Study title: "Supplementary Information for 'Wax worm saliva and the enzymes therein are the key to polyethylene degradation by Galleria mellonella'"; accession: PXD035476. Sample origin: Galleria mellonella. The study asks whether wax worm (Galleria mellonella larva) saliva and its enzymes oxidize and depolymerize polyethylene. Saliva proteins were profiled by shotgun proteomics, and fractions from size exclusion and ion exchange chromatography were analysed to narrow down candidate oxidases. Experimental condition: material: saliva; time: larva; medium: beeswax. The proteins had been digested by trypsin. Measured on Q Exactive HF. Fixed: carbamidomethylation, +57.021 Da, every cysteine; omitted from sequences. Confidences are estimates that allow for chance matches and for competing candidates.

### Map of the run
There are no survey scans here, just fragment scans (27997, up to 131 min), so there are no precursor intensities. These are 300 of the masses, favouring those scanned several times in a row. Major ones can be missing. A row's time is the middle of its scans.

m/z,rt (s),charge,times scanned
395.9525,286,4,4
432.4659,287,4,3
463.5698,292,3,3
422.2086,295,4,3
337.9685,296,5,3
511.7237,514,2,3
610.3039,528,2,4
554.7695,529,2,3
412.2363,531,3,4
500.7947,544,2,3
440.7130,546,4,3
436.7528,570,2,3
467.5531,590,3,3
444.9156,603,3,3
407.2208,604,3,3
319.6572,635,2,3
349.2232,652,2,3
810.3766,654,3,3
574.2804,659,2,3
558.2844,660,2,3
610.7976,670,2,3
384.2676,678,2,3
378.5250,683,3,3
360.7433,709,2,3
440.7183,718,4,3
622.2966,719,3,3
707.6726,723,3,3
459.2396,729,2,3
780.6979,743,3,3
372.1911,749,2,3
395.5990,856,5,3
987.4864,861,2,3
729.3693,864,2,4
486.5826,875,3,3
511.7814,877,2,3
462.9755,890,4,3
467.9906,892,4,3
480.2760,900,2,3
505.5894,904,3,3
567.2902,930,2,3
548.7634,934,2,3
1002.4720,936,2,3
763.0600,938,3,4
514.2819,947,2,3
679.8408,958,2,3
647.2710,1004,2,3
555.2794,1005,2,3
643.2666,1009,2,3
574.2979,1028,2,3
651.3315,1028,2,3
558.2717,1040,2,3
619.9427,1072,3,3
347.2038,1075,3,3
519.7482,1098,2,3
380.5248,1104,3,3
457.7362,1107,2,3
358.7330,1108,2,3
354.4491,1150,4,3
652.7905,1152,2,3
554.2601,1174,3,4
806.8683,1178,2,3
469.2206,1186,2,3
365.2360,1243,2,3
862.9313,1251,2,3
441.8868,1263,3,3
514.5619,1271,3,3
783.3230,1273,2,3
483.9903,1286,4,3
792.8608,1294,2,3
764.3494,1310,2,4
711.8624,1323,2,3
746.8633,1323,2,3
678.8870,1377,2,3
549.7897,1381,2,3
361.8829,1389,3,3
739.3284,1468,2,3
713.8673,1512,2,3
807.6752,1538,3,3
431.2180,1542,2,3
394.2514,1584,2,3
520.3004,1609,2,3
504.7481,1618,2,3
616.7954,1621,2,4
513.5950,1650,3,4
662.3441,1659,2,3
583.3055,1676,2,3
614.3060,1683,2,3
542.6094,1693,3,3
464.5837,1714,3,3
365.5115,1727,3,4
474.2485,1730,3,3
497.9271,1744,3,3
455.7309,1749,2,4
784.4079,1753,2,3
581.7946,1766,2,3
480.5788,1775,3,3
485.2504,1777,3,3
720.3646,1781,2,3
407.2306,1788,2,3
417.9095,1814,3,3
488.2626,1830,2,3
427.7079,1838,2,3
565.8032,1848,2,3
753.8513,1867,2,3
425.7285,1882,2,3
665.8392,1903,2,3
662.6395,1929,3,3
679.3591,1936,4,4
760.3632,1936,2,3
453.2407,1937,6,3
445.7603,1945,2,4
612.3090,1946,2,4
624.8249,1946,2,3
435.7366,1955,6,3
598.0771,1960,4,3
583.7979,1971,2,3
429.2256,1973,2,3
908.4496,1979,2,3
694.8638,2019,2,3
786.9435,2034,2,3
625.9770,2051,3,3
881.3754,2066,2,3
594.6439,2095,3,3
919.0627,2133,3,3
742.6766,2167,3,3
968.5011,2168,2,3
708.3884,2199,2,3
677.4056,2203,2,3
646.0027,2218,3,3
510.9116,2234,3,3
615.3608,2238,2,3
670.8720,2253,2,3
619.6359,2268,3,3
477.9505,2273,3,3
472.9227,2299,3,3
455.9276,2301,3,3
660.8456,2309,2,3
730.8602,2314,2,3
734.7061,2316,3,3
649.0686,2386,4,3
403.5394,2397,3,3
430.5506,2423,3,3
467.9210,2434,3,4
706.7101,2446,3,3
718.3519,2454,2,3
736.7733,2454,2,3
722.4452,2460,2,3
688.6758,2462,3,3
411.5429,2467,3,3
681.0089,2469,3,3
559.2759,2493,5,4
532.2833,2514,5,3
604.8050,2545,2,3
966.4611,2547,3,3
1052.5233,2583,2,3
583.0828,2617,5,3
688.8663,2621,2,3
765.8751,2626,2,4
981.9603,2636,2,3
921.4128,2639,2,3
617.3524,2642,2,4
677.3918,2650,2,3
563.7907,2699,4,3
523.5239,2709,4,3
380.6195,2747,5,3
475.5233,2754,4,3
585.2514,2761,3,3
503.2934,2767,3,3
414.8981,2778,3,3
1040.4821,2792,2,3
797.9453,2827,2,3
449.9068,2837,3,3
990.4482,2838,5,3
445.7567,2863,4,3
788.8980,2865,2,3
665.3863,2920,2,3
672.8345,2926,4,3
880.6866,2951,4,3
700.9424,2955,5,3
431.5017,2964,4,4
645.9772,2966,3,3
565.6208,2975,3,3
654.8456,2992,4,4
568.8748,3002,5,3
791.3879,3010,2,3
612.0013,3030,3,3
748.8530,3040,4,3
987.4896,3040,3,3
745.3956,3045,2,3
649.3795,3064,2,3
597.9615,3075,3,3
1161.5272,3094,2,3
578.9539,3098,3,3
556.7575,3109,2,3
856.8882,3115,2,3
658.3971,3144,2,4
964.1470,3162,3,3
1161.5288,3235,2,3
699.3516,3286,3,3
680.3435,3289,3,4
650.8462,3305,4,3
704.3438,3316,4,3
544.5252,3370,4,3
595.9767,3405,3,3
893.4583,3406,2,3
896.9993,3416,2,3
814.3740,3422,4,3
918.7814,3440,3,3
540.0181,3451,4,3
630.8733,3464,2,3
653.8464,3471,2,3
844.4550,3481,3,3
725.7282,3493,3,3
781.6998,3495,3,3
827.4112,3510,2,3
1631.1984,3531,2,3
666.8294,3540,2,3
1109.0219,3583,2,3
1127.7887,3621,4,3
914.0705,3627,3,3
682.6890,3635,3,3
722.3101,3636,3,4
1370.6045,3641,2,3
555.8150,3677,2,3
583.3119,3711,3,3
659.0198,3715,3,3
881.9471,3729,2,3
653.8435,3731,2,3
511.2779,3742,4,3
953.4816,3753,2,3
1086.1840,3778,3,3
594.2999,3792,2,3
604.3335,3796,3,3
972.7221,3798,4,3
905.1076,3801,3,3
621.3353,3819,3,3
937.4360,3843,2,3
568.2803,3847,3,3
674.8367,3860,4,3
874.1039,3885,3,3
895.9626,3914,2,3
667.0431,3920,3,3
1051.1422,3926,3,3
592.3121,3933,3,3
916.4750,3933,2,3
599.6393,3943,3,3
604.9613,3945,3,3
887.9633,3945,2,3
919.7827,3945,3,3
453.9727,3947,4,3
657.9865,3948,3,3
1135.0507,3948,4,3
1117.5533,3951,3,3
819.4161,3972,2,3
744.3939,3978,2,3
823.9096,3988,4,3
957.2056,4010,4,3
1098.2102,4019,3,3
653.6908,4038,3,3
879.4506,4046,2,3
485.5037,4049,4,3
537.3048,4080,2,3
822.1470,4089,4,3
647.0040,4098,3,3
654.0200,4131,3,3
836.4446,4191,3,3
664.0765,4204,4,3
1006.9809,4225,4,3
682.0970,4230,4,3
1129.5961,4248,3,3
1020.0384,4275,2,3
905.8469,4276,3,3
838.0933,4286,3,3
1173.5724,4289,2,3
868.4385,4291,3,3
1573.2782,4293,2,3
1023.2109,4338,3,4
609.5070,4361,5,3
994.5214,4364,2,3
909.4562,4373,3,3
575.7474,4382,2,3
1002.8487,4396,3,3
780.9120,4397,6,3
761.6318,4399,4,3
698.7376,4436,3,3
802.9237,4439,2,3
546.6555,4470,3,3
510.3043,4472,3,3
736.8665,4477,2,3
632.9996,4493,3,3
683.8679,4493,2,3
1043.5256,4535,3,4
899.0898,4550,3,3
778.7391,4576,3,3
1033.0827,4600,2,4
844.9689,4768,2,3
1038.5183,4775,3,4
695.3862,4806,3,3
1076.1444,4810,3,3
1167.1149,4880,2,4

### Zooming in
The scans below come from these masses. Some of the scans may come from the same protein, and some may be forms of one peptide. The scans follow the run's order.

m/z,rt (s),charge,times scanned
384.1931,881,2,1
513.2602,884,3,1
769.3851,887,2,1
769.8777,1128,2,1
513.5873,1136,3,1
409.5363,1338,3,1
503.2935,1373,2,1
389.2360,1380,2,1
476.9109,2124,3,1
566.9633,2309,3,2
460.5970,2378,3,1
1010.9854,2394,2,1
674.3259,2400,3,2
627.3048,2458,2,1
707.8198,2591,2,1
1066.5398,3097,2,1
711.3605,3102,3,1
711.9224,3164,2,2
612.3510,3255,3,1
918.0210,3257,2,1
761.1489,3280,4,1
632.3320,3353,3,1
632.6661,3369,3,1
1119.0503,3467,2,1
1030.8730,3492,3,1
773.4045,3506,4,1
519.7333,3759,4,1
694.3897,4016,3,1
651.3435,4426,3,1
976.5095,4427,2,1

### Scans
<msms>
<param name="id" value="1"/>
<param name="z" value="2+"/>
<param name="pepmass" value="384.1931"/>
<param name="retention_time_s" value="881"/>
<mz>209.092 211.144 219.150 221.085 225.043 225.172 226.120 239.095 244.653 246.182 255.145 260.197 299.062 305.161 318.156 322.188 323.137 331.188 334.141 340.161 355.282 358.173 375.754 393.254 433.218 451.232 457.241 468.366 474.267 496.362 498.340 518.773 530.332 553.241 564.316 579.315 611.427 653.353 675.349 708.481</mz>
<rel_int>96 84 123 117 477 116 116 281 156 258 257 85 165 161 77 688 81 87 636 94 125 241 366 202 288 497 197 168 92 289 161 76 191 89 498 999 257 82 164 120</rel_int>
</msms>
Putative IDs: {"GMGEFVK": "weak"}
From: N-acyl-aliphatic-L-amino acid amidohydrolase (LOC113517147, A0ABM3MVU0), if the peptide is right
Identified fragments: 246.18 y2 +VK | 393.25 y3 +F | 579.32 y5 +GE
Looks chimeric with: NKDVQLEFR, charge 3, m/z 383.54; its peaks: 322.19 y2 | 358.17 b3 | 451.23 y3 | 457.24 b4 | 564.32 y4

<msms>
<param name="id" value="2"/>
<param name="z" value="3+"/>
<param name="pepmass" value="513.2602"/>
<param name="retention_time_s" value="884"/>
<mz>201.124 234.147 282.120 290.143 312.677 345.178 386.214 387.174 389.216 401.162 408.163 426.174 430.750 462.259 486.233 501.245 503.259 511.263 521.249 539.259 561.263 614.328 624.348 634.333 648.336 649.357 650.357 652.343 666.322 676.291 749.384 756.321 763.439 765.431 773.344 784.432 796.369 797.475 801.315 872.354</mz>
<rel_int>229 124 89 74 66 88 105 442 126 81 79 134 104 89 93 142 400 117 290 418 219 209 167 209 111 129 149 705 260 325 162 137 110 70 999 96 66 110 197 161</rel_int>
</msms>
Putative IDs: {"SGHGSLLLPDNNGEK": "very strong"}
From: N-acyl-aliphatic-L-amino acid amidohydrolase (LOC113517147, A0ABM3MVU0)
Identified fragments: 561.26 y5 | 676.29 y6 +D | 773.34 y7 +P | 387.17 y7^2 | 282.12 b3 +SGH | 426.17 b5 +GS | 539.26 b6 +L | 652.34 b7 +L | 765.43 b8 +L | 756.32 y7-NH3 | 408.16 b5-H2O | 521.25 b6-H2O | 634.33 b7-H2O | 511.26 a6 | 624.35 a7 | 201.12 int SL

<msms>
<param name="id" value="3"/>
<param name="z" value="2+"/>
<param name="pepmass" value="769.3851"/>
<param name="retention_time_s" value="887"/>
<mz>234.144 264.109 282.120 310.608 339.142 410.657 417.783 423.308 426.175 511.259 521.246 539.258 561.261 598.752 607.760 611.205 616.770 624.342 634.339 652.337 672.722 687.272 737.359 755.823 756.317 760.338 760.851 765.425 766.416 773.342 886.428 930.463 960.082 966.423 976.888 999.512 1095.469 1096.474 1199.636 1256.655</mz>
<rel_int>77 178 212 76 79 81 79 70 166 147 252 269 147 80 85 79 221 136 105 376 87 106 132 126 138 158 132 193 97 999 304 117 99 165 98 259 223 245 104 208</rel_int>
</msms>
Same neutral mass as scan 2, in a different charge state and at about the same time. The peaks in common include scan 2's b3, b5, b6, b7, b8, y5 and y7.
Putative IDs: {"SGHGSLLLPDNNGEK": "very strong"}
From: N-acyl-aliphatic-L-amino acid amidohydrolase (LOC113517147, A0ABM3MVU0)
Identified fragments: 561.26 y5 | 773.34 y7 +PD | 886.43 y8 +L | 999.51 y9 +L | 1199.64 y11 +SL | 1256.66 y12 +G | 282.12 b3 +SGH | 339.14 b4 +G | 426.18 b5 +S | 539.26 b6 +L | 652.34 b7 +L | 765.43 b8 +L | 756.32 y7-NH3 | 264.11 b3-H2O | 521.25 b6-H2O | 634.34 b7-H2O | 511.26 a6

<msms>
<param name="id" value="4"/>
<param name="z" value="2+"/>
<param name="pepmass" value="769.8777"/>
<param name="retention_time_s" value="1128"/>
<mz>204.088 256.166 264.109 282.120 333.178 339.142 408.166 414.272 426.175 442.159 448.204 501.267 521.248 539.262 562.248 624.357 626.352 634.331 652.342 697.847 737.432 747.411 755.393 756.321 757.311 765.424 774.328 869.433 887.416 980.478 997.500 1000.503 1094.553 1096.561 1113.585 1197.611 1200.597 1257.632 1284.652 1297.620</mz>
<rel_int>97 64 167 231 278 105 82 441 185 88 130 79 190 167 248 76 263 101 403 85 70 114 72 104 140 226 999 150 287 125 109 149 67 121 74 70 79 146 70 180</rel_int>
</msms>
Compared with scan 2, the neutral mass is about 0.98 Da heavier. Recurring here: scan 2's b3, b5, b6, b7 and b8. Shifted by that mass: scan 2's y5 to 562.25, y7 to 774.33.
Putative IDs: {"SGHGSLLLPDNN(deam)GEK": "very strong"}
From: N-acyl-aliphatic-L-amino acid amidohydrolase (LOC113517147, A0ABM3MVU0)
Identified fragments: 333.18 y3 +GEK | 448.20 y4 +N(deam) | 562.25 y5 +N | 774.33 y7 +PD | 887.42 y8 +L | 1000.50 y9 +L | 1113.59 y10 +L | 1200.60 y11 +S | 1257.63 y12 +G | 697.85 y13^2 +H | 282.12 b3 +SGH | 339.14 b4 +G | 426.18 b5 +S | 539.26 b6 +L | 652.34 b7 +L | 765.42 b8 +L | 756.32 y7-H2O | 757.31 y7-NH3 | 1096.56 y10-NH3 | 264.11 b3-H2O | 408.17 b5-H2O | 521.25 b6-H2O | 634.33 b7-H2O | 747.41 b8-H2O | 737.43 a8 | 442.16 int PDNN(deam)

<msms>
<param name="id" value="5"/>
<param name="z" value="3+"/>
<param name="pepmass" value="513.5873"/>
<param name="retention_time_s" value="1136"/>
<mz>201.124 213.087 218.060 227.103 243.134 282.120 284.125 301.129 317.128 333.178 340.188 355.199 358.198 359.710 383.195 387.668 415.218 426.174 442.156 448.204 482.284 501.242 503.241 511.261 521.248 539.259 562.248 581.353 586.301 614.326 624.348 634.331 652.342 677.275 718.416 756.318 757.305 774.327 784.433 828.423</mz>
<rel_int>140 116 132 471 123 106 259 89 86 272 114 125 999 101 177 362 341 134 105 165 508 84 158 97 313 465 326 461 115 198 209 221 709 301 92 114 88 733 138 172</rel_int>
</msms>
Same neutral mass as scan 4, in a different charge state and at about the same time. Recurring here: scan 4's b3, b5, b6, b7, y3, y4, y5 and y7.
Putative IDs: {"SGHGSLLLPDNN(deam)GEK": "very strong"}
From: N-acyl-aliphatic-L-amino acid amidohydrolase (LOC113517147, A0ABM3MVU0)
Identified fragments: 333.18 y3 +GEK | 448.20 y4 +N(deam) | 562.25 y5 +N | 677.28 y6 +D | 774.33 y7 +P | 387.67 y7^2 | 282.12 b3 +SGH | 426.17 b5 +GS | 539.26 b6 +L | 652.34 b7 +L | 756.32 y7-H2O | 757.31 y7-NH3 | 521.25 b6-H2O | 634.33 b7-H2O | 511.26 a6 | 624.35 a7 | 201.12 int SL | 213.09 int PD | 442.16 int PDNN(deam)

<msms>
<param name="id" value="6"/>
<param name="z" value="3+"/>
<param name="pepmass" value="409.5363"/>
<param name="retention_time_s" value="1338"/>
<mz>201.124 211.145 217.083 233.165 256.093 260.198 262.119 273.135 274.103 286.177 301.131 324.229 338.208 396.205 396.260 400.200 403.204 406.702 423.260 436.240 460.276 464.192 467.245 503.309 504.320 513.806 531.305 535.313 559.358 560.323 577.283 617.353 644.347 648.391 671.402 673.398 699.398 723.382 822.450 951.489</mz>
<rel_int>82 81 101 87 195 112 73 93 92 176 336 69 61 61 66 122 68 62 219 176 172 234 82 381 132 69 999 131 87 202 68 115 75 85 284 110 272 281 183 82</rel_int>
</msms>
Putative IDs: {"MGSEVYHYLK": "very strong"}
From: Enolase (LOC113520526, A0A6J1X640)
Identified fragments: 260.20 y2 +LK | 423.26 y3 +Y | 560.32 y4 +H | 723.38 y5 +Y | 822.45 y6 +V | 951.49 y7 +E | 467.25 y7-H2O^2

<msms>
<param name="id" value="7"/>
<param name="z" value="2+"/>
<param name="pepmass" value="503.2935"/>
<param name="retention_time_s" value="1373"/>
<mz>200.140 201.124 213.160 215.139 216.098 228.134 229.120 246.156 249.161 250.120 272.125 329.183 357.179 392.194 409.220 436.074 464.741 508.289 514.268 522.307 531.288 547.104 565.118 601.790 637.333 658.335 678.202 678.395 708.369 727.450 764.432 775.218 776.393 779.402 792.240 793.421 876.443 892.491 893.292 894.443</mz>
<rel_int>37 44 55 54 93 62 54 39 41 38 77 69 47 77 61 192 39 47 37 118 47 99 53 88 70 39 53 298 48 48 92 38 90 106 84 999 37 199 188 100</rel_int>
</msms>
Putative IDs: {"IVDGVIYAR": "very strong"}
From: N-acyl-aliphatic-L-amino acid amidohydrolase (LOC113517147, A0ABM3MVU0)
Identified fragments: 246.16 y2 +AR | 409.22 y3 +Y | 522.31 y4 +I | 678.40 y6 +GV | 793.42 y7 +D | 892.49 y8 +V | 213.16 b2 +IV | 392.19 y3-NH3 | 776.39 y7-NH3 | 272.13 int VDG

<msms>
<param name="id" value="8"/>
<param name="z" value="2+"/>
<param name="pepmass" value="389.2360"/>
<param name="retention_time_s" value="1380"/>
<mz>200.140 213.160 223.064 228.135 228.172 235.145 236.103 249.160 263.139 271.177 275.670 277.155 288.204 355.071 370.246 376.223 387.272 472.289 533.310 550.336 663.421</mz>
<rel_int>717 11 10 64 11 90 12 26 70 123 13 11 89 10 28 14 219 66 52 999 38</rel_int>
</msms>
Putative IDs: no peptide assigned

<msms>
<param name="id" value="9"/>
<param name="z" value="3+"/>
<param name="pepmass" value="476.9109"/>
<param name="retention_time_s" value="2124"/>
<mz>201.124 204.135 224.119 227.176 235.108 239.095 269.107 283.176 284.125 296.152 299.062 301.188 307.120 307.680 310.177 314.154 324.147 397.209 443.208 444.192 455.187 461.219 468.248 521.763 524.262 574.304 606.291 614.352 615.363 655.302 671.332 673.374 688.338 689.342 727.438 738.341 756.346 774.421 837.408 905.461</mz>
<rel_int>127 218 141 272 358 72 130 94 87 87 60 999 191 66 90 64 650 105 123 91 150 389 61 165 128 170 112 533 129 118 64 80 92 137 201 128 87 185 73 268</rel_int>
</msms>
Putative IDs: {"SIWHMTVICPGK": "very strong"}
From: N-acyl-aliphatic-L-amino acid amidohydrolase (LOC113517147, A0ABM3MVU0)
Identified fragments: 204.14 y2 +GK | 301.19 y3 +P | 461.22 y4 +C | 574.30 y5 +I | 673.37 y6 +V | 774.42 y7 +T | 905.46 y8 +M | 521.76 y9^2 +H | 201.12 b2 +SI | 524.26 b4 +WH | 655.30 b5 +M | 756.35 b6 +T | 283.18 y3-H2O | 443.21 y4-H2O | 444.19 y4-NH3 | 606.29 y10-NH3^2 | 738.34 b6-H2O | 837.41 b7-H2O | 269.11 int HM | 296.15 int WH-CO | 324.15 int WH | 455.19 int WHM

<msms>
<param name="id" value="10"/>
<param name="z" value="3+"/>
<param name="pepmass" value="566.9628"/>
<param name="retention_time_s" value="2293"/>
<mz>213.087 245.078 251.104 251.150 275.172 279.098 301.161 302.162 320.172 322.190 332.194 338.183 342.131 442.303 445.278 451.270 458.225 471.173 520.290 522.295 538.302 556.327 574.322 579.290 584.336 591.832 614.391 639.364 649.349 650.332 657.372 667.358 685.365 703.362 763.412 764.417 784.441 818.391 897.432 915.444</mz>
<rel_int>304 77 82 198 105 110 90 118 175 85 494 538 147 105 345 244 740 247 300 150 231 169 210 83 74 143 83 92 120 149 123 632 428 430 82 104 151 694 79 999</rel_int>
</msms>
Putative IDs: {"TVHLSFVPDEEIGGAK": "very strong"}
From: N-acyl-aliphatic-L-amino acid amidohydrolase (LOC113517147, A0ABM3MVU0)
Identified fragments: 275.17 y3 +GAK | 332.19 y4 +G | 445.28 y5 +I | 574.32 y6 +E | 703.36 y7 +E | 818.39 y8 +D | 915.44 y9 +P | 458.23 y9^2 | 338.18 b3 +TVH | 451.27 b4 +L | 538.30 b5 +S | 685.37 b6 +F | 784.44 b7 +V | 897.43 y9-H2O | 320.17 b3-H2O | 520.29 b5-H2O | 667.36 b6-H2O | 657.37 a6 | 213.09 int PD | 245.08 int DE | 251.15 int HL | 342.13 int PDE | 471.17 int PDEE

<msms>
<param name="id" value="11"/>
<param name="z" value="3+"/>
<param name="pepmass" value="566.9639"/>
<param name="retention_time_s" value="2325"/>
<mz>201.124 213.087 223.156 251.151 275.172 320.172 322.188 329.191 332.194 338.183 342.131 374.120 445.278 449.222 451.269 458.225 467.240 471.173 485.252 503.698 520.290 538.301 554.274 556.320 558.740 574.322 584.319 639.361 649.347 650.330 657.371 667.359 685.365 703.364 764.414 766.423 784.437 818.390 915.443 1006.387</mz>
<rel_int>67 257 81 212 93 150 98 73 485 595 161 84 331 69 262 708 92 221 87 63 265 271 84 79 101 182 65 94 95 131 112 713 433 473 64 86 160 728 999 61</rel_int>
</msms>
Same precursor as scan 10. Shared peaks include that scan's y3, y4, y5, y6, y7, y8, y9 and y9^2.
Putative IDs: {"TVHLSFVPDEEIGGAK": "very strong"}
From: N-acyl-aliphatic-L-amino acid amidohydrolase (LOC113517147, A0ABM3MVU0)
Identified fragments: 275.17 y3 +GAK | 332.19 y4 +G | 445.28 y5 +I | 574.32 y6 +E | 703.36 y7 +E | 818.39 y8 +D | 915.44 y9 +P | 458.23 y9^2 | 201.12 b2 +TV | 338.18 b3 +H | 451.27 b4 +L | 538.30 b5 +S | 685.37 b6 +F | 784.44 b7 +V | 449.22 y9-H2O^2 | 320.17 b3-H2O | 520.29 b5-H2O | 667.36 b6-H2O | 766.42 b7-H2O | 554.27 b10-H2O^2 | 657.37 a6 | 213.09 int PD | 223.16 int HL-CO | 251.15 int HL | 342.13 int PDE | 374.12 int DEE | 471.17 int PDEE | 485.25 int HLSF

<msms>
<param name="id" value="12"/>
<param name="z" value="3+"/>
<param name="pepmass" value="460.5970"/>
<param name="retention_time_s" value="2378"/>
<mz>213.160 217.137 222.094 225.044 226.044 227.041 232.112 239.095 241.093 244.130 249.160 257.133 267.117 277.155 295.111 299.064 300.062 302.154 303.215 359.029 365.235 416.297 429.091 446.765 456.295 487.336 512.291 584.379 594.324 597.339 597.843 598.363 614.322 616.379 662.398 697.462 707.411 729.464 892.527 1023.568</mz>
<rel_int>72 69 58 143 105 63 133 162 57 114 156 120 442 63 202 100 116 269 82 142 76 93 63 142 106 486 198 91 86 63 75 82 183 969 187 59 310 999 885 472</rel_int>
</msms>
Putative IDs: {"SVGIMYIEALKR": "very strong"}
From: N-acyl-aliphatic-L-amino acid amidohydrolase (LOC113517147, A0ABM3MVU0)
Identified fragments: 303.22 y2 +KR | 416.30 y3 +L | 487.34 y4 +A | 616.38 y5 +E | 729.46 y6 +I | 365.24 y6^2 | 892.53 y7 +Y | 446.77 y7^2 | 1023.57 y8 +M | 512.29 y8^2 | 597.34 y10^2 +GI | 244.13 b3 +SVG | 598.36 y5-H2O | 594.32 b11-H2O^2 | 249.16 int YI-CO | 267.12 int MY-CO | 277.16 int YI | 295.11 int MY | 302.15 int GIM | 597.84 y10^2 13C

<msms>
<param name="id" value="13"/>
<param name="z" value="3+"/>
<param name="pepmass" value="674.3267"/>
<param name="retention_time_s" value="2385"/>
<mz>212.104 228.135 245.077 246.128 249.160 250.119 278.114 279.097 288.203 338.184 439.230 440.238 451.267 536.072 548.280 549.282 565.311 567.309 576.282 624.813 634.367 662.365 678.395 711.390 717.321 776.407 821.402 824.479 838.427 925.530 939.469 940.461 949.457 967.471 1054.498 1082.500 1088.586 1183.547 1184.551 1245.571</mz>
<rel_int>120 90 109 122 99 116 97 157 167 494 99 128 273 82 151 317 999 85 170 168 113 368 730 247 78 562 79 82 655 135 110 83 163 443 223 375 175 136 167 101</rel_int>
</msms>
Putative IDs: {"TVHPNINYDECLNYLR": "very strong"}
From: N-acyl-aliphatic-L-amino acid amidohydrolase (LOC113517147, A0ABM3MVU0)
Identified fragments: 288.20 y2 +LR | 451.27 y3 +Y | 565.31 y4 +N | 678.40 y5 +L | 838.43 y6 +C | 967.47 y7 +E | 1082.50 y8 +D | 1245.57 y9 +Y | 338.18 b3 +TVH | 549.28 b5 +PN | 662.37 b6 +I | 776.41 b7 +N | 939.47 b8 +Y | 1054.50 b9 +D | 1183.55 b10 +E | 548.28 y4-NH3 | 821.40 y6-NH3 | 949.46 y7-H2O | 634.37 a6 | 212.10 int PN | 228.14 int NI | 245.08 int DE | 250.12 int NY-CO | 278.11 int NY | 279.10 int YD | 439.23 int PNIN | 717.32 int PNINYD | 1184.55 b10 13C

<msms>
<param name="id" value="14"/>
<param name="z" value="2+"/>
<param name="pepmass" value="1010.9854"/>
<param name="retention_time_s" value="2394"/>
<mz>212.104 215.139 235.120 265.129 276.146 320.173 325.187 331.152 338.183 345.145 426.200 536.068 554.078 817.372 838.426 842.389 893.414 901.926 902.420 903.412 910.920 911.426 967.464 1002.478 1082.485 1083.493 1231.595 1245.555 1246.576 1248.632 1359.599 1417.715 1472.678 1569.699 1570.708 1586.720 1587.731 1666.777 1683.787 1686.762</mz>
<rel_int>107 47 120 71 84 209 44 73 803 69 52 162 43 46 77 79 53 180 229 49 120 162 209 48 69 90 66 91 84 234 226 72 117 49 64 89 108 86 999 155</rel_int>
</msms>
The same neutral mass as scan 13, in a different charge state and at about the same time. Recurring here: that scan's b3, y6, y7, y8 and y9.
Putative IDs: {"TVHPNINYDECLNYLR": "very strong"}
From: N-acyl-aliphatic-L-amino acid amidohydrolase (LOC113517147, A0ABM3MVU0)
Identified fragments: 838.43 y6 | 967.46 y7 +E | 1082.49 y8 +D | 1245.56 y9 +Y | 1359.60 y10 +N | 1472.68 y11 +I | 1586.72 y12 +N | 1683.79 y13 +P | 842.39 y13^2 | 910.92 y14^2 +H | 338.18 b3 +TVH | 1570.71 b13 | 1569.70 y12-NH3 | 1666.78 y13-NH3 | 901.93 y14-H2O^2 | 902.42 y14-NH3^2 | 320.17 b3-H2O | 1002.48 precursor-NH3^2 | 212.10 int PN | 235.12 int HP | 325.19 int PNI | 911.43 y14^2 13C | 1083.49 y8 13C | 1587.73 y12 13C

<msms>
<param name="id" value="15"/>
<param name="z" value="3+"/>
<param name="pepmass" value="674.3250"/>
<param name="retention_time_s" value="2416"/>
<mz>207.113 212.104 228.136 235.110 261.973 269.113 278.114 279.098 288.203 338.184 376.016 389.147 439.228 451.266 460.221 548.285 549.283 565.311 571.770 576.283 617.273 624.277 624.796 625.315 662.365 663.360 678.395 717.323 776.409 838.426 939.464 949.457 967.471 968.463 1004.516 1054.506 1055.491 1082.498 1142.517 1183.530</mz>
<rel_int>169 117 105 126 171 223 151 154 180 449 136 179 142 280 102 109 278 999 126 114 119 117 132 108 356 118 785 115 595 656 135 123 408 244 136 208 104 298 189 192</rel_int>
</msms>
The same neutral mass as scan 14, at another charge and at about the same time. Recurring here: that scan's b3, y6, y7 and y8.
Putative IDs: {"TVHPNINYDECLNYLR": "very strong"}
From: N-acyl-aliphatic-L-amino acid amidohydrolase (LOC113517147, A0ABM3MVU0)
Identified fragments: 288.20 y2 +LR | 451.27 y3 +Y | 565.31 y4 +N | 678.40 y5 +L | 838.43 y6 +C | 967.47 y7 +E | 1082.50 y8 +D | 338.18 b3 +TVH | 549.28 b5 +PN | 662.37 b6 +I | 776.41 b7 +N | 939.46 b8 +Y | 1054.51 b9 +D | 1183.53 b10 +E | 548.29 y4-NH3 | 949.46 y7-H2O | 212.10 int PN | 228.14 int NI | 278.11 int NY | 279.10 int YD | 717.32 int PNINYD

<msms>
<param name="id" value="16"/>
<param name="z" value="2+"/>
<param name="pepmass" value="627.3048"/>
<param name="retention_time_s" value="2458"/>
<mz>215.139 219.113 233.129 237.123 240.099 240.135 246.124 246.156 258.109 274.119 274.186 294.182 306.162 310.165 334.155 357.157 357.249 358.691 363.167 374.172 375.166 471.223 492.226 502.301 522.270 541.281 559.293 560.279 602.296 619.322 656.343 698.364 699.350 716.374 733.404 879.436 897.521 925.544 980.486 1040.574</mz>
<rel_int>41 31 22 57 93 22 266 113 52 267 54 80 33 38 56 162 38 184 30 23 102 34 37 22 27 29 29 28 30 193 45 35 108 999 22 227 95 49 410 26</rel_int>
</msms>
Putative IDs: {"SWTYPPFEAR": "very strong"}
From: N-acyl-aliphatic-L-amino acid amidohydrolase (LOC113517147, A0ABM3MVU0)
Identified fragments: 246.16 y2 +AR | 522.27 y4 +FE | 619.32 y5 +P | 310.17 y5^2 | 716.37 y6 +P | 358.69 y6^2 | 879.44 y7 +Y | 980.49 y8 +T | 274.12 b2 +SW | 375.17 b3 +T | 602.30 y5-NH3 | 698.36 y6-H2O | 699.35 y6-NH3 | 357.16 b3-H2O | 246.12 a2 | 374.17 int PFE | 471.22 int PPFE

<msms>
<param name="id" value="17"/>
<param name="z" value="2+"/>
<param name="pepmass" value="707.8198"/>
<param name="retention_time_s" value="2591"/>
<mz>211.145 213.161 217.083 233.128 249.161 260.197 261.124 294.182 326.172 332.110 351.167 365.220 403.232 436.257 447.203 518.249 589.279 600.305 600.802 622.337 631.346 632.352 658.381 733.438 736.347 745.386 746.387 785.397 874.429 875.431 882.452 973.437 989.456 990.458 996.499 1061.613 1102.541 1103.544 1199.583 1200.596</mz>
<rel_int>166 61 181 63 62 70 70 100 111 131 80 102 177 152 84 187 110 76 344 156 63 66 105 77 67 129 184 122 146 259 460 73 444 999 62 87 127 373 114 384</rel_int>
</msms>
Putative IDs: {"TDDSNPYWAAFK": "very strong"}
From: N-acyl-aliphatic-L-amino acid amidohydrolase (LOC113517147, A0ABM3MVU0)
Identified fragments: 294.18 y2 +FK | 365.22 y3 +A | 436.26 y4 +A | 622.34 y5 +W | 785.40 y6 +Y | 882.45 y7 +P | 996.50 y8 +N | 217.08 b2 +TD | 332.11 b3 +D | 447.20 int PYW | 589.28 int PYWAA | 736.35 int PYWAAF

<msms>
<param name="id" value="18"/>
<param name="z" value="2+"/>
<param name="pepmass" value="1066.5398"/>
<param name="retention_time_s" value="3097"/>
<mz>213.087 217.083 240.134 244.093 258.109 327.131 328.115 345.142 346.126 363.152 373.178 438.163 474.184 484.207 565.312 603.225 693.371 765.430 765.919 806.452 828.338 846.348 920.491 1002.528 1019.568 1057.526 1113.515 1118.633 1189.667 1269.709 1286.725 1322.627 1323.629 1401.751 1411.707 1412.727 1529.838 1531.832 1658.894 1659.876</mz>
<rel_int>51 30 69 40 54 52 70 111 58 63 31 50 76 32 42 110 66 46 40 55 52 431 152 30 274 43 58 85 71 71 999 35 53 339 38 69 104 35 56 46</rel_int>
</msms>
Putative IDs: {"(ac)-STDQEKDPAVVNLQNYLR": "very strong"}
From: N-acyl-aliphatic-L-amino acid amidohydrolase (LOC113517147, A0ABM3MVU0)
Identified fragments: 565.31 y4 | 693.37 y5 +Q | 806.45 y6 +L | 920.49 y7 +N | 1019.57 y8 +V | 1118.63 y9 +V | 1189.67 y10 +A | 1286.73 y11 +P | 1401.75 y12 +D | 1529.84 y13 +K | 765.43 y13^2 | 1658.89 y14 +E | 346.13 b3 +(ac)-STD | 474.18 b4 +Q | 603.23 b5 +E | 846.35 b7 +KD | 1113.52 b10 +PAV | 1002.53 y8-NH3 | 1269.71 y11-NH3 | 213.09 b2-H2O | 328.12 b3-H2O | 828.34 b7-H2O | 1057.53 precursor-H2O^2 | 217.08 int TD | 244.09 int DQ | 258.11 int QE | 327.13 int TDQ-H2O | 345.14 int TDQ

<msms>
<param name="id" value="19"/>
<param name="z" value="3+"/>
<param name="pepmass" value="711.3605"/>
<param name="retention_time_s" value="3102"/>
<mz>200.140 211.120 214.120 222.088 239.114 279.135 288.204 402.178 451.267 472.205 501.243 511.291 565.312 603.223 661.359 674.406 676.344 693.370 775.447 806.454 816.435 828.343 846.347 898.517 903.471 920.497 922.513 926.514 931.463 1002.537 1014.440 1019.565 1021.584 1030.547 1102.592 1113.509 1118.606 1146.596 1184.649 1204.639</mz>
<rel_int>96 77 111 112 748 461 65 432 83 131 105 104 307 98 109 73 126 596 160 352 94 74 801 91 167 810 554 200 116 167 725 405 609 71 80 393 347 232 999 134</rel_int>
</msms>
Same neutral mass as scan 18, at another charge and at about the same time. Shared peaks include that scan's b5, b7, b10, y4, y5, y6, y7 and y8.
Putative IDs: {"(ac)-STDQEKDPAVVNLQNYLR": "very strong"}
From: N-acyl-aliphatic-L-amino acid amidohydrolase (LOC113517147, A0ABM3MVU0)
Identified fragments: 288.20 y2 +LR | 451.27 y3 +Y | 565.31 y4 +N | 693.37 y5 +Q | 806.45 y6 +L | 920.50 y7 +N | 1019.57 y8 +V | 603.22 b5 | 846.35 b7 +KD | 472.21 b8^2 +P | 1014.44 b9 +A | 1113.51 b10 +V | 676.34 y5-NH3 | 903.47 y7-NH3 | 1002.54 y8-NH3 | 828.34 b7-H2O | 214.12 int VN
Looks chimeric with: THYVFTWILSR, charge 2, m/z 711.88; its peaks: 239.11 b2 | 402.18 b3 | 501.24 b4 | 775.45 y6 | 922.51 y7 | 1021.58 y8 | 1184.65 y9

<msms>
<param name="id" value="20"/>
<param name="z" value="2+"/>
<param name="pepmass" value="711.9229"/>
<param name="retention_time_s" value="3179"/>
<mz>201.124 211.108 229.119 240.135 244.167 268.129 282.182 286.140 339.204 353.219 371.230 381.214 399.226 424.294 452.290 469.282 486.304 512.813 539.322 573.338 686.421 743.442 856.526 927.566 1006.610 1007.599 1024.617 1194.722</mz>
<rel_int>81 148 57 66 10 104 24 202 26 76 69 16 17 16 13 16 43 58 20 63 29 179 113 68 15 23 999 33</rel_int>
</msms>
Putative IDs: {"EVGIPALGLSPITR": "very strong"}
From: N-acyl-aliphatic-L-amino acid amidohydrolase (LOC113517147, A0ABM3MVU0)
Identified fragments: 486.30 y4 | 573.34 y5 +S | 686.42 y6 +L | 743.44 y7 +G | 856.53 y8 +L | 927.57 y9 +A | 1024.62 y10 +P | 512.81 y10^2 | 1194.72 y12 +GI | 229.12 b2 +EV | 286.14 b3 +G | 399.23 b4 +I | 469.28 y4-NH3 | 1006.61 y10-H2O | 1007.60 y10-NH3 | 211.11 b2-H2O | 268.13 b3-H2O | 381.21 b4-H2O | 201.12 a2 | 371.23 a4 | 282.18 int IPA | 339.20 int GIPA | 452.29 int PALGL | 539.32 int PALGLS

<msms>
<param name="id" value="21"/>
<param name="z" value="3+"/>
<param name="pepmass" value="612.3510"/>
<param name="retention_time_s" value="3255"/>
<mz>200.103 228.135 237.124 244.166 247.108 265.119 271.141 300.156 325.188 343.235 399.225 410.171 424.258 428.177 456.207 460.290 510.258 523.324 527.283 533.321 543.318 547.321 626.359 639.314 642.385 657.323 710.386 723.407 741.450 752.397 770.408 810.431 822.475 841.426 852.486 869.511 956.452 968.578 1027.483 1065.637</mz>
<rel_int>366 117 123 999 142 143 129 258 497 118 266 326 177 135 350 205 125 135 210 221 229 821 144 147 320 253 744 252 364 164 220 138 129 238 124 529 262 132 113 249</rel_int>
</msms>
Putative IDs: {"AQASELGLPVQVVEAVPK": "very strong"}
From: N-acyl-aliphatic-L-amino acid amidohydrolase (LOC113517147, A0ABM3MVU0)
Identified fragments: 244.17 y2 +PK | 343.24 y3 +V | 543.32 y5 +EA | 642.39 y6 +V | 741.45 y7 +V | 869.51 y8 +Q | 968.58 y9 +V | 1065.64 y10 +P | 533.32 y10^2 | 200.10 b2 +AQ | 271.14 b3 +A | 657.32 b7 | 770.41 b8 +L | 852.49 y8-NH3 | 639.31 b7-H2O | 752.40 b8-H2O | 228.14 int VQ | 300.16 int ELG | 325.19 int PVQ | 399.23 int VVEA | 424.26 int PVQV | 523.32 int PVQVV
Looks chimeric with: YTYIPTAADMYSTALR, charge 3, m/z 612.97; its peaks: 265.12 b2 | 460.29 y4 | 547.32 y5 | 710.39 y6 | 841.43 y7 | 956.45 y8

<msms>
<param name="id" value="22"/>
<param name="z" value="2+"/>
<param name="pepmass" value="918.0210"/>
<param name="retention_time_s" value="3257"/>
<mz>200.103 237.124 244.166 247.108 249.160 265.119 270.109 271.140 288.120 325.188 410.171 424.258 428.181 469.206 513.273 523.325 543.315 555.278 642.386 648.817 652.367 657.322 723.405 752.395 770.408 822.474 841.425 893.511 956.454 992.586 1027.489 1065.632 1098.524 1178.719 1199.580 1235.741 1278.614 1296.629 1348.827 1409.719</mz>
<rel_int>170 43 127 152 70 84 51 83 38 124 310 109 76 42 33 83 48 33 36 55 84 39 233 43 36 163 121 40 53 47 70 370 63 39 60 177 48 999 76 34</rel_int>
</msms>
The same neutral mass as scan 21, at another charge and at about the same time. Recurring here: that scan's b2, b3, b7, b8, y2, y5, y6 and y10.
Putative IDs: {"AQASELGLPVQVVEAVPK": "very strong"}
From: N-acyl-aliphatic-L-amino acid amidohydrolase (LOC113517147, A0ABM3MVU0)
Identified fragments: 244.17 y2 +PK | 543.32 y5 +EAV | 642.39 y6 +V | 1065.63 y10 | 1178.72 y11 +L | 1235.74 y12 +G | 1348.83 y13 +L | 200.10 b2 +AQ | 271.14 b3 +A | 657.32 b7 | 770.41 b8 +L | 469.21 b5-H2O | 752.40 b8-H2O | 270.11 int ASE-H2O | 288.12 int ASE | 325.19 int PVQ | 424.26 int PVQV | 523.33 int PVQVV | 652.37 int PVQVVE
Looks chimeric with: YTYIPTAADMYSTALR, charge 2, m/z 918.95; its peaks: 265.12 b2 | 428.18 b3 | 841.43 y7 | 956.45 y8 | 1027.49 y9 | 1098.52 y10 | 1199.58 y11 | 1296.63 y12 | 1409.72 y13

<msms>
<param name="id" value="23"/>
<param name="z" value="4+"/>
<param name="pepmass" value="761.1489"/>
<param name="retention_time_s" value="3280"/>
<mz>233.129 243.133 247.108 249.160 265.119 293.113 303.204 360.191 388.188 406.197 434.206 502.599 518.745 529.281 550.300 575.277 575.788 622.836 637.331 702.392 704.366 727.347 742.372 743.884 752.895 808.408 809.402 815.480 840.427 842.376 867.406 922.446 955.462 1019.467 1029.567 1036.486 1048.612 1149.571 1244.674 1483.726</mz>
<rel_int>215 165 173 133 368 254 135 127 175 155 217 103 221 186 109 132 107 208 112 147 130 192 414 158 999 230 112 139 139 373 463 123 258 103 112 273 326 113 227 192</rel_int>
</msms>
Putative IDs: {"HLADLSGNNNIVLPVPAFNVIN(deam)GGSHAGNK at M+1": "strong"}
From: Enolase (LOC113520526, A0A6J1X640)
Identified fragments: 727.35 y8 | 842.38 y9 +N(deam) | 955.46 y10 +I | 1483.73 y15 | 742.37 y15^2 | 840.43 y17^2 +PV | 550.30 b5 | 637.33 b6 +S | 808.41 b8 +GN | 922.45 b9 +N | 1036.49 b10 +N | 518.75 b10^2 | 1149.57 b11 +I | 575.28 b11^2 | 575.79 y12-H2O^2 | 1019.47 b10-NH3 | 529.28 int PAFNV

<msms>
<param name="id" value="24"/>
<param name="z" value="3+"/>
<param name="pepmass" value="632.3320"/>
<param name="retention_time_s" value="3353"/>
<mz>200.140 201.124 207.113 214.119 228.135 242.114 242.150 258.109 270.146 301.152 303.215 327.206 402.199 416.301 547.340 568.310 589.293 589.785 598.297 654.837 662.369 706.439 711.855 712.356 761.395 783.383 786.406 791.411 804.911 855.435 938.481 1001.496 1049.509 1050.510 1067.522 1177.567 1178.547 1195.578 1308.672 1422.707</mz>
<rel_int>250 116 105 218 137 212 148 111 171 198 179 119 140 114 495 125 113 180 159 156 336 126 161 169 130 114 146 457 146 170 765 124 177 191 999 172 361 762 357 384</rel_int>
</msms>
Putative IDs: {"IATSVNLQEFEDMIKR at M+1": "very strong"}
From: N-acyl-aliphatic-L-amino acid amidohydrolase (LOC113517147, A0ABM3MVU0)
Identified fragments: 303.22 y2 +KR | 416.30 y3 +I | 547.34 y4 +M | 662.37 y5 +D | 791.41 y6 +E | 938.48 y7 +F | 1067.52 y8 +E | 1195.58 y9 +Q | 598.30 y9^2 | 1308.67 y10 +L | 654.84 y10^2 | 1422.71 y11 +N | 711.86 y11^2 | 761.40 y12^2 +V | 804.91 y13^2 +S | 855.44 y14^2 +T | 200.14 y3-NH3^2 | 1049.51 y8-H2O | 1177.57 y9-H2O | 1178.55 y9-NH3 | 589.29 y9-H2O^2 | 589.79 y9-NH3^2 | 568.31 b6-H2O | 214.12 int VN | 228.14 int NL | 242.15 int LQ | 258.11 int QE | 301.15 int SVN | 327.21 int VNL | 402.20 int TSVN | 712.36 y11^2 13C | 1050.51 y8-H2O 13C

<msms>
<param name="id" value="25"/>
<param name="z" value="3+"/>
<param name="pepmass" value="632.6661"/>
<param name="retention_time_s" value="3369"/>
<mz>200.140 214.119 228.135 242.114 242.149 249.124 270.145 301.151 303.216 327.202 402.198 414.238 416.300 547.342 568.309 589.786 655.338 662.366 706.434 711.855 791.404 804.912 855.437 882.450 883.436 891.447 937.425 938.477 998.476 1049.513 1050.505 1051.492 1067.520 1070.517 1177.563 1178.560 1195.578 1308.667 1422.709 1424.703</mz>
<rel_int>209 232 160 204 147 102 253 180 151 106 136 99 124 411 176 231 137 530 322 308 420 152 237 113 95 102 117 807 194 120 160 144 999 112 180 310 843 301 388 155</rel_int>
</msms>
Putative IDs: {"IATSVNLQEFEDMIKR at M+2": "very strong"}
From: N-acyl-aliphatic-L-amino acid amidohydrolase (LOC113517147, A0ABM3MVU0)
Identified fragments: 303.22 y2 +KR | 416.30 y3 +I | 547.34 y4 +M | 662.37 y5 +D | 791.40 y6 +E | 938.48 y7 +F | 1067.52 y8 +E | 1195.58 y9 +Q | 1308.67 y10 +L | 1422.71 y11 +N | 711.86 y11^2 | 804.91 y13^2 +SV | 855.44 y14^2 +T | 200.14 y3-NH3^2 | 1049.51 y8-H2O | 1050.51 y8-NH3 | 1177.56 y9-H2O | 1178.56 y9-NH3 | 589.79 y9-NH3^2 | 882.45 y15-NH3^2 | 568.31 b6-H2O | 214.12 int VN | 228.14 int NL | 242.15 int LQ | 301.15 int SVN | 327.20 int VNL | 402.20 int TSVN | 414.24 int SVNL

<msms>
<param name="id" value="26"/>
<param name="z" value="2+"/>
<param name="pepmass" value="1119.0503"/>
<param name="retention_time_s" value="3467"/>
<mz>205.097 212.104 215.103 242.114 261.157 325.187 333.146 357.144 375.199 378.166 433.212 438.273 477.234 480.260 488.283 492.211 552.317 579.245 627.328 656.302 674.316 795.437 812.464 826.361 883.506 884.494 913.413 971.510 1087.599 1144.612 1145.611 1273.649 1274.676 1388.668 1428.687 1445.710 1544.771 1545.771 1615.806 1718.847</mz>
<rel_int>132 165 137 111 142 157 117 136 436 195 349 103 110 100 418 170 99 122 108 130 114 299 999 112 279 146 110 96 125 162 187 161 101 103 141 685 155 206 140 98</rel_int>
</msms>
Putative IDs: {"FGLDSTAVGDEGGFAPNILNNK at M+1": "very strong"}
From: Enolase (LOC113520526, A0A6J1X640)
Identified fragments: 261.16 y2 +NK | 375.20 y3 +N | 488.28 y4 +L | 812.46 y7 +PNI | 883.51 y8 +A | 1087.60 y10 +GF | 1144.61 y11 +G | 1273.65 y12 +E | 1388.67 y13 +D | 1445.71 y14 +G | 1544.77 y15 +V | 1615.81 y16 +A | 205.10 b2 +FG | 433.21 b4 +LD | 795.44 y7-NH3 | 1428.69 y14-NH3 | 674.32 b7-H2O | 212.10 int PN | 325.19 int PNI | 438.27 int PNIL | 552.32 int PNILN | 1145.61 y11 13C | 1545.77 y15 13C

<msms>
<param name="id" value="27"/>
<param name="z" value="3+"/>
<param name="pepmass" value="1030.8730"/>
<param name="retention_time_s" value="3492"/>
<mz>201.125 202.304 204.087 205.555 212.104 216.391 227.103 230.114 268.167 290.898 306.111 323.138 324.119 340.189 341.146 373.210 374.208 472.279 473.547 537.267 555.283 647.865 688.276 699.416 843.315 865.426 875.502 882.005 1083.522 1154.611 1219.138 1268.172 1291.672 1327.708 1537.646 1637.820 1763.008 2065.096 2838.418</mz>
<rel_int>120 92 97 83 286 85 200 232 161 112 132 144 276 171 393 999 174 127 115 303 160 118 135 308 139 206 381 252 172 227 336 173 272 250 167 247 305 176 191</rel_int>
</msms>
Putative IDs: {"NPELTVGDVTTVNLTMLHGGIQNNVVPEK at M+1": "strong"}
From: N-acyl-aliphatic-L-amino acid amidohydrolase (LOC113517147, A0ABM3MVU0)
Identified fragments: 373.21 y3 +PEK | 472.28 y4 +V | 1154.61 y11 | 1291.67 y12 +H | 1268.17 y24^2 | 212.10 b2 +NP | 341.15 b3 +E | 555.28 b5 +LT | 323.14 b3-H2O | 324.12 b3-NH3 | 537.27 b5-H2O | 340.19 int PEL

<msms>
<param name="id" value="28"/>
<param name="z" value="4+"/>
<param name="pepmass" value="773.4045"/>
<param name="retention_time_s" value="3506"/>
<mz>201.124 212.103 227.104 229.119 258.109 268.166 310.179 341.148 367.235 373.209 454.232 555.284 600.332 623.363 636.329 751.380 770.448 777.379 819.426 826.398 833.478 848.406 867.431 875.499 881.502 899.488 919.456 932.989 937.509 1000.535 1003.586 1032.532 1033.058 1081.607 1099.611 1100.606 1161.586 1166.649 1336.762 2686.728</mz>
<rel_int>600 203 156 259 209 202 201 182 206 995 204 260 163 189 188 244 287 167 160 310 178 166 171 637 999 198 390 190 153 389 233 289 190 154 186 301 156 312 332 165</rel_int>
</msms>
Putative IDs: {"NPELTVGDVTTVNLTMLHGGIQNN(deam)VVPEK": "weak", "NPELTVGDVTTVNLTMLHGGIQN(deam)NVVPEK": "very weak", "NPELTVGDVTTVNLTMLHGGIQ(deam)NNVVPEK": "very weak"}
The peaks do not settle the modification site.
From: N-acyl-aliphatic-L-amino acid amidohydrolase (LOC113517147, A0ABM3MVU0)
Identified fragments for the first candidate: 373.21 y3 +PEK | 819.43 y15^2 | 932.99 y17^2 +NL | 1033.06 y19^2 +TV | 212.10 b2 +NP | 341.15 b3 +E | 454.23 b4 +L | 555.28 b5 +T | 826.40 b8 +VGD

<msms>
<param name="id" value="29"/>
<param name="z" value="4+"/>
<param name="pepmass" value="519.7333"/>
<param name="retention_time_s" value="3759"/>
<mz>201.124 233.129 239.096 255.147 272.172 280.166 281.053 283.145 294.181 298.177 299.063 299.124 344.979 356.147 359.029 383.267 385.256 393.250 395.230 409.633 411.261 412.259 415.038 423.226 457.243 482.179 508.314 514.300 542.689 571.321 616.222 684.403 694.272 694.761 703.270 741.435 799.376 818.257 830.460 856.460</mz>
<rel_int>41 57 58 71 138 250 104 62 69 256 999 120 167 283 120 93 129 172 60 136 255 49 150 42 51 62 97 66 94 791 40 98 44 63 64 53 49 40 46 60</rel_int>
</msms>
Putative IDs: none found

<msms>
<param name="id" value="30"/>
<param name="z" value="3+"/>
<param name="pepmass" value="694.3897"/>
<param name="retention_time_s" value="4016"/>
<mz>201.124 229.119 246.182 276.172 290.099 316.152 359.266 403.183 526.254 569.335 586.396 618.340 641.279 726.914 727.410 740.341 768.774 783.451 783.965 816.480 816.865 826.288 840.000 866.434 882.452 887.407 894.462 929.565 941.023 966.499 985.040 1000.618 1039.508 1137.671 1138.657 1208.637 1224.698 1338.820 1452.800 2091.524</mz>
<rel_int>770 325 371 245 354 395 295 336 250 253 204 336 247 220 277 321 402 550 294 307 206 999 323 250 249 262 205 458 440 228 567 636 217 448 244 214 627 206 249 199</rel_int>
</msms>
Putative IDs: {"LSSDLLDLSHALTEVQLVK": "very strong"}
From: LOW QUALITY PROTEIN: extended synaptotagmin-2 (LOC113522719, A0ABM3MR95)
Identified fragments: 246.18 y2 +VK | 359.27 y3 +L | 586.40 y5 +VQ | 816.48 y7 +TE | 929.57 y8 +L | 1000.62 y9 +A | 1137.67 y10 +H | 569.34 y10^2 | 1224.70 y11 +S | 1452.80 y13 +DL | 726.91 y13^2 | 783.45 y14^2 +L | 840.00 y15^2 +L | 941.02 y17^2 +SD | 201.12 b2 +LS | 403.18 b4 +SD | 229.12 int DL | 290.10 int SSD | 316.15 int SDL | 727.41 y13^2 13C

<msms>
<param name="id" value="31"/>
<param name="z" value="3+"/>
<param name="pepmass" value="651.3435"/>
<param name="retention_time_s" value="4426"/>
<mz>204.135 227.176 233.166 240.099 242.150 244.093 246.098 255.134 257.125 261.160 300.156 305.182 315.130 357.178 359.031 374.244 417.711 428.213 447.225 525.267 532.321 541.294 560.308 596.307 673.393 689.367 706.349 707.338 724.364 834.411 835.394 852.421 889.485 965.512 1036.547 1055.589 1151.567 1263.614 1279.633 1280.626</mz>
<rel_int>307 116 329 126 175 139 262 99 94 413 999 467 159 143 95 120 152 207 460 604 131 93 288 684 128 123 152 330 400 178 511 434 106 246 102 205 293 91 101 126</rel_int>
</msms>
Putative IDs: {"DALFLIQDAIQQAGYTGK": "very strong"}
From: Enolase (LOC113520526, A0A6J1X640)
Identified fragments: 204.14 y2 +GK | 305.18 y3 +T | 525.27 y5 +GY | 596.31 y6 +A | 724.36 y7 +Q | 852.42 y8 +Q | 965.51 y9 +I | 1036.55 y10 +A | 1151.57 y11 +D | 1279.63 y12 +Q | 300.16 b3 +DAL | 447.23 b4 +F | 560.31 b5 +L | 673.39 b6 +I | 706.35 y7-H2O | 707.34 y7-NH3 | 834.41 y8-H2O | 835.39 y8-NH3 | 417.71 y8-H2O^2 | 227.18 int LI | 233.17 int LF-CO | 242.15 int IQ | 244.09 int QD | 257.13 int QQ | 261.16 int LF | 315.13 int QDA | 357.18 int IQD | 374.24 int LFL | 428.21 int IQDA | 1280.63 y12 13C

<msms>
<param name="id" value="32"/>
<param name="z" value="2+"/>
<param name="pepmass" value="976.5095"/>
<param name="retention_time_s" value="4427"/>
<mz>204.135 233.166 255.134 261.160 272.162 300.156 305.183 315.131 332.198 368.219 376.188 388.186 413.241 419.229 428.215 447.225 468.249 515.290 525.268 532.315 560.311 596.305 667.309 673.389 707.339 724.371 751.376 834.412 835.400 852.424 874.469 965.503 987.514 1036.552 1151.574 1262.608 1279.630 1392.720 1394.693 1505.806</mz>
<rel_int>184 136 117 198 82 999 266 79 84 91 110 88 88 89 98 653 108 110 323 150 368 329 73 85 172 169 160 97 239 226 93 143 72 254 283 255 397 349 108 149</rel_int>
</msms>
The same neutral mass as scan 31, in a different charge state and at about the same time. Shared peaks include scan 31's y5, y6, y7, y8, y9, y10, y11 and y12.
Putative IDs: {"DALFLIQDAIQQAGYTGK": "very strong"}
From: Enolase (LOC113520526, A0A6J1X640)
Identified fragments: 204.14 y2 +GK | 305.18 y3 +T | 468.25 y4 +Y | 525.27 y5 +G | 596.31 y6 +A | 724.37 y7 +Q | 852.42 y8 +Q | 965.50 y9 +I | 1036.55 y10 +A | 1151.57 y11 +D | 1279.63 y12 +Q | 1392.72 y13 +I | 1505.81 y14 +L | 300.16 b3 +DAL | 447.23 b4 +F | 560.31 b5 +L | 673.39 b6 +I | 987.51 b9 +QDA | 707.34 y7-NH3 | 834.41 y8-H2O | 835.40 y8-NH3 | 1262.61 y12-NH3 | 874.47 y16-H2O^2 | 272.16 a3 | 419.23 a4 | 532.32 a5 | 233.17 int LF-CO | 261.16 int LF | 315.13 int QDA | 332.20 int ALF | 428.22 int IQDA

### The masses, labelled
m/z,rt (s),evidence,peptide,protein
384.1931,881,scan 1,GMGEFVK (only a guess),"N-acyl-aliphatic-L-amino acid amidohydrolase (A0ABM3MVU0), if the peptide is right"
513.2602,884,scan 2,SGHGSLLLPDNNGEK,N-acyl-aliphatic-L-amino acid amidohydrolase (A0ABM3MVU0)
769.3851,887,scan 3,SGHGSLLLPDNNGEK,N-acyl-aliphatic-L-amino acid amidohydrolase (A0ABM3MVU0)
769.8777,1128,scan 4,SGHGSLLLPDNN(deam)GEK,N-acyl-aliphatic-L-amino acid amidohydrolase (A0ABM3MVU0)
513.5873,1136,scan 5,SGHGSLLLPDNN(deam)GEK,N-acyl-aliphatic-L-amino acid amidohydrolase (A0ABM3MVU0)
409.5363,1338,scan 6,MGSEVYHYLK,Enolase (A0A6J1X640)
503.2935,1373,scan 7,IVDGVIYAR,N-acyl-aliphatic-L-amino acid amidohydrolase (A0ABM3MVU0)
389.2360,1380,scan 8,unknown,-
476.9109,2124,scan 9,SIWHMTVICPGK,N-acyl-aliphatic-L-amino acid amidohydrolase (A0ABM3MVU0)
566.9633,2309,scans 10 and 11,TVHLSFVPDEEIGGAK,N-acyl-aliphatic-L-amino acid amidohydrolase (A0ABM3MVU0)
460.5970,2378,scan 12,SVGIMYIEALKR,N-acyl-aliphatic-L-amino acid amidohydrolase (A0ABM3MVU0)
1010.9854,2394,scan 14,TVHPNINYDECLNYLR,N-acyl-aliphatic-L-amino acid amidohydrolase (A0ABM3MVU0)
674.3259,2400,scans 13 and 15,TVHPNINYDECLNYLR,N-acyl-aliphatic-L-amino acid amidohydrolase (A0ABM3MVU0)
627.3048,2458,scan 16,SWTYPPFEAR,N-acyl-aliphatic-L-amino acid amidohydrolase (A0ABM3MVU0)
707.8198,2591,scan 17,TDDSNPYWAAFK,N-acyl-aliphatic-L-amino acid amidohydrolase (A0ABM3MVU0)
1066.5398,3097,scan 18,(ac)-STDQEKDPAVVNLQNYLR,N-acyl-aliphatic-L-amino acid amidohydrolase (A0ABM3MVU0)
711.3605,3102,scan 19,(ac)-STDQEKDPAVVNLQNYLR,N-acyl-aliphatic-L-amino acid amidohydrolase (A0ABM3MVU0)
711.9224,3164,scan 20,EVGIPALGLSPITR,N-acyl-aliphatic-L-amino acid amidohydrolase (A0ABM3MVU0)
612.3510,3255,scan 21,AQASELGLPVQVVEAVPK,N-acyl-aliphatic-L-amino acid amidohydrolase (A0ABM3MVU0)
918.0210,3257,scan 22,AQASELGLPVQVVEAVPK,N-acyl-aliphatic-L-amino acid amidohydrolase (A0ABM3MVU0)
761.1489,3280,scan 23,HLADLSGNNNIVLPVPAFNVIN(deam)GGSHAGNK at M+1,Enolase (A0A6J1X640)
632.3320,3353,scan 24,IATSVNLQEFEDMIKR at M+1,N-acyl-aliphatic-L-amino acid amidohydrolase (A0ABM3MVU0)
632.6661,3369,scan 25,IATSVNLQEFEDMIKR at M+2,N-acyl-aliphatic-L-amino acid amidohydrolase (A0ABM3MVU0)
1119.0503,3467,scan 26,FGLDSTAVGDEGGFAPNILNNK at M+1,Enolase (A0A6J1X640)
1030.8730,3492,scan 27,NPELTVGDVTTVNLTMLHGGIQNNVVPEK at M+1,N-acyl-aliphatic-L-amino acid amidohydrolase (A0ABM3MVU0)
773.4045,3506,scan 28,NPELTVGDVTTVNLTMLHGGIQNN(deam)VVPEK (site uncertain),N-acyl-aliphatic-L-amino acid amidohydrolase (A0ABM3MVU0)
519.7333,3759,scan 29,unknown,-
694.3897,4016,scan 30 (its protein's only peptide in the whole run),LSSDLLDLSHALTEVQLVK,LOW QUALITY PROTEIN: extended synaptotagmin-2 (A0ABM3MR95) (rests on one peptide)
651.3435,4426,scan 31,DALFLIQDAIQQAGYTGK,Enolase (A0A6J1X640)
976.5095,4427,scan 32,DALFLIQDAIQQAGYTGK,Enolase (A0A6J1X640)

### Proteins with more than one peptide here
- Scans 2, 3, 4, 5, 7, 9, 10, 11, 12, 13, 14, 15, 16, 17, 18, 19, 20, 21, 22, 24, 25, 27 and 28: 13 peptides of N-acyl-aliphatic-L-amino acid amidohydrolase (LOC113517147, A0ABM3MVU0). These scans cover residues 2-19, 22-55, 88-106, 113-124, 135-150, 189-215, 237-265, 274-289, 314-325 and 351-364 of its 399 residues. Scan 1 may belong here too.
- Scans 6, 23, 26, 31 and 32: 4 peptides of Enolase (LOC113520526, A0A6J1X640). These scans cover residues 133-162, 184-193 and 200-239 of its 433 residues.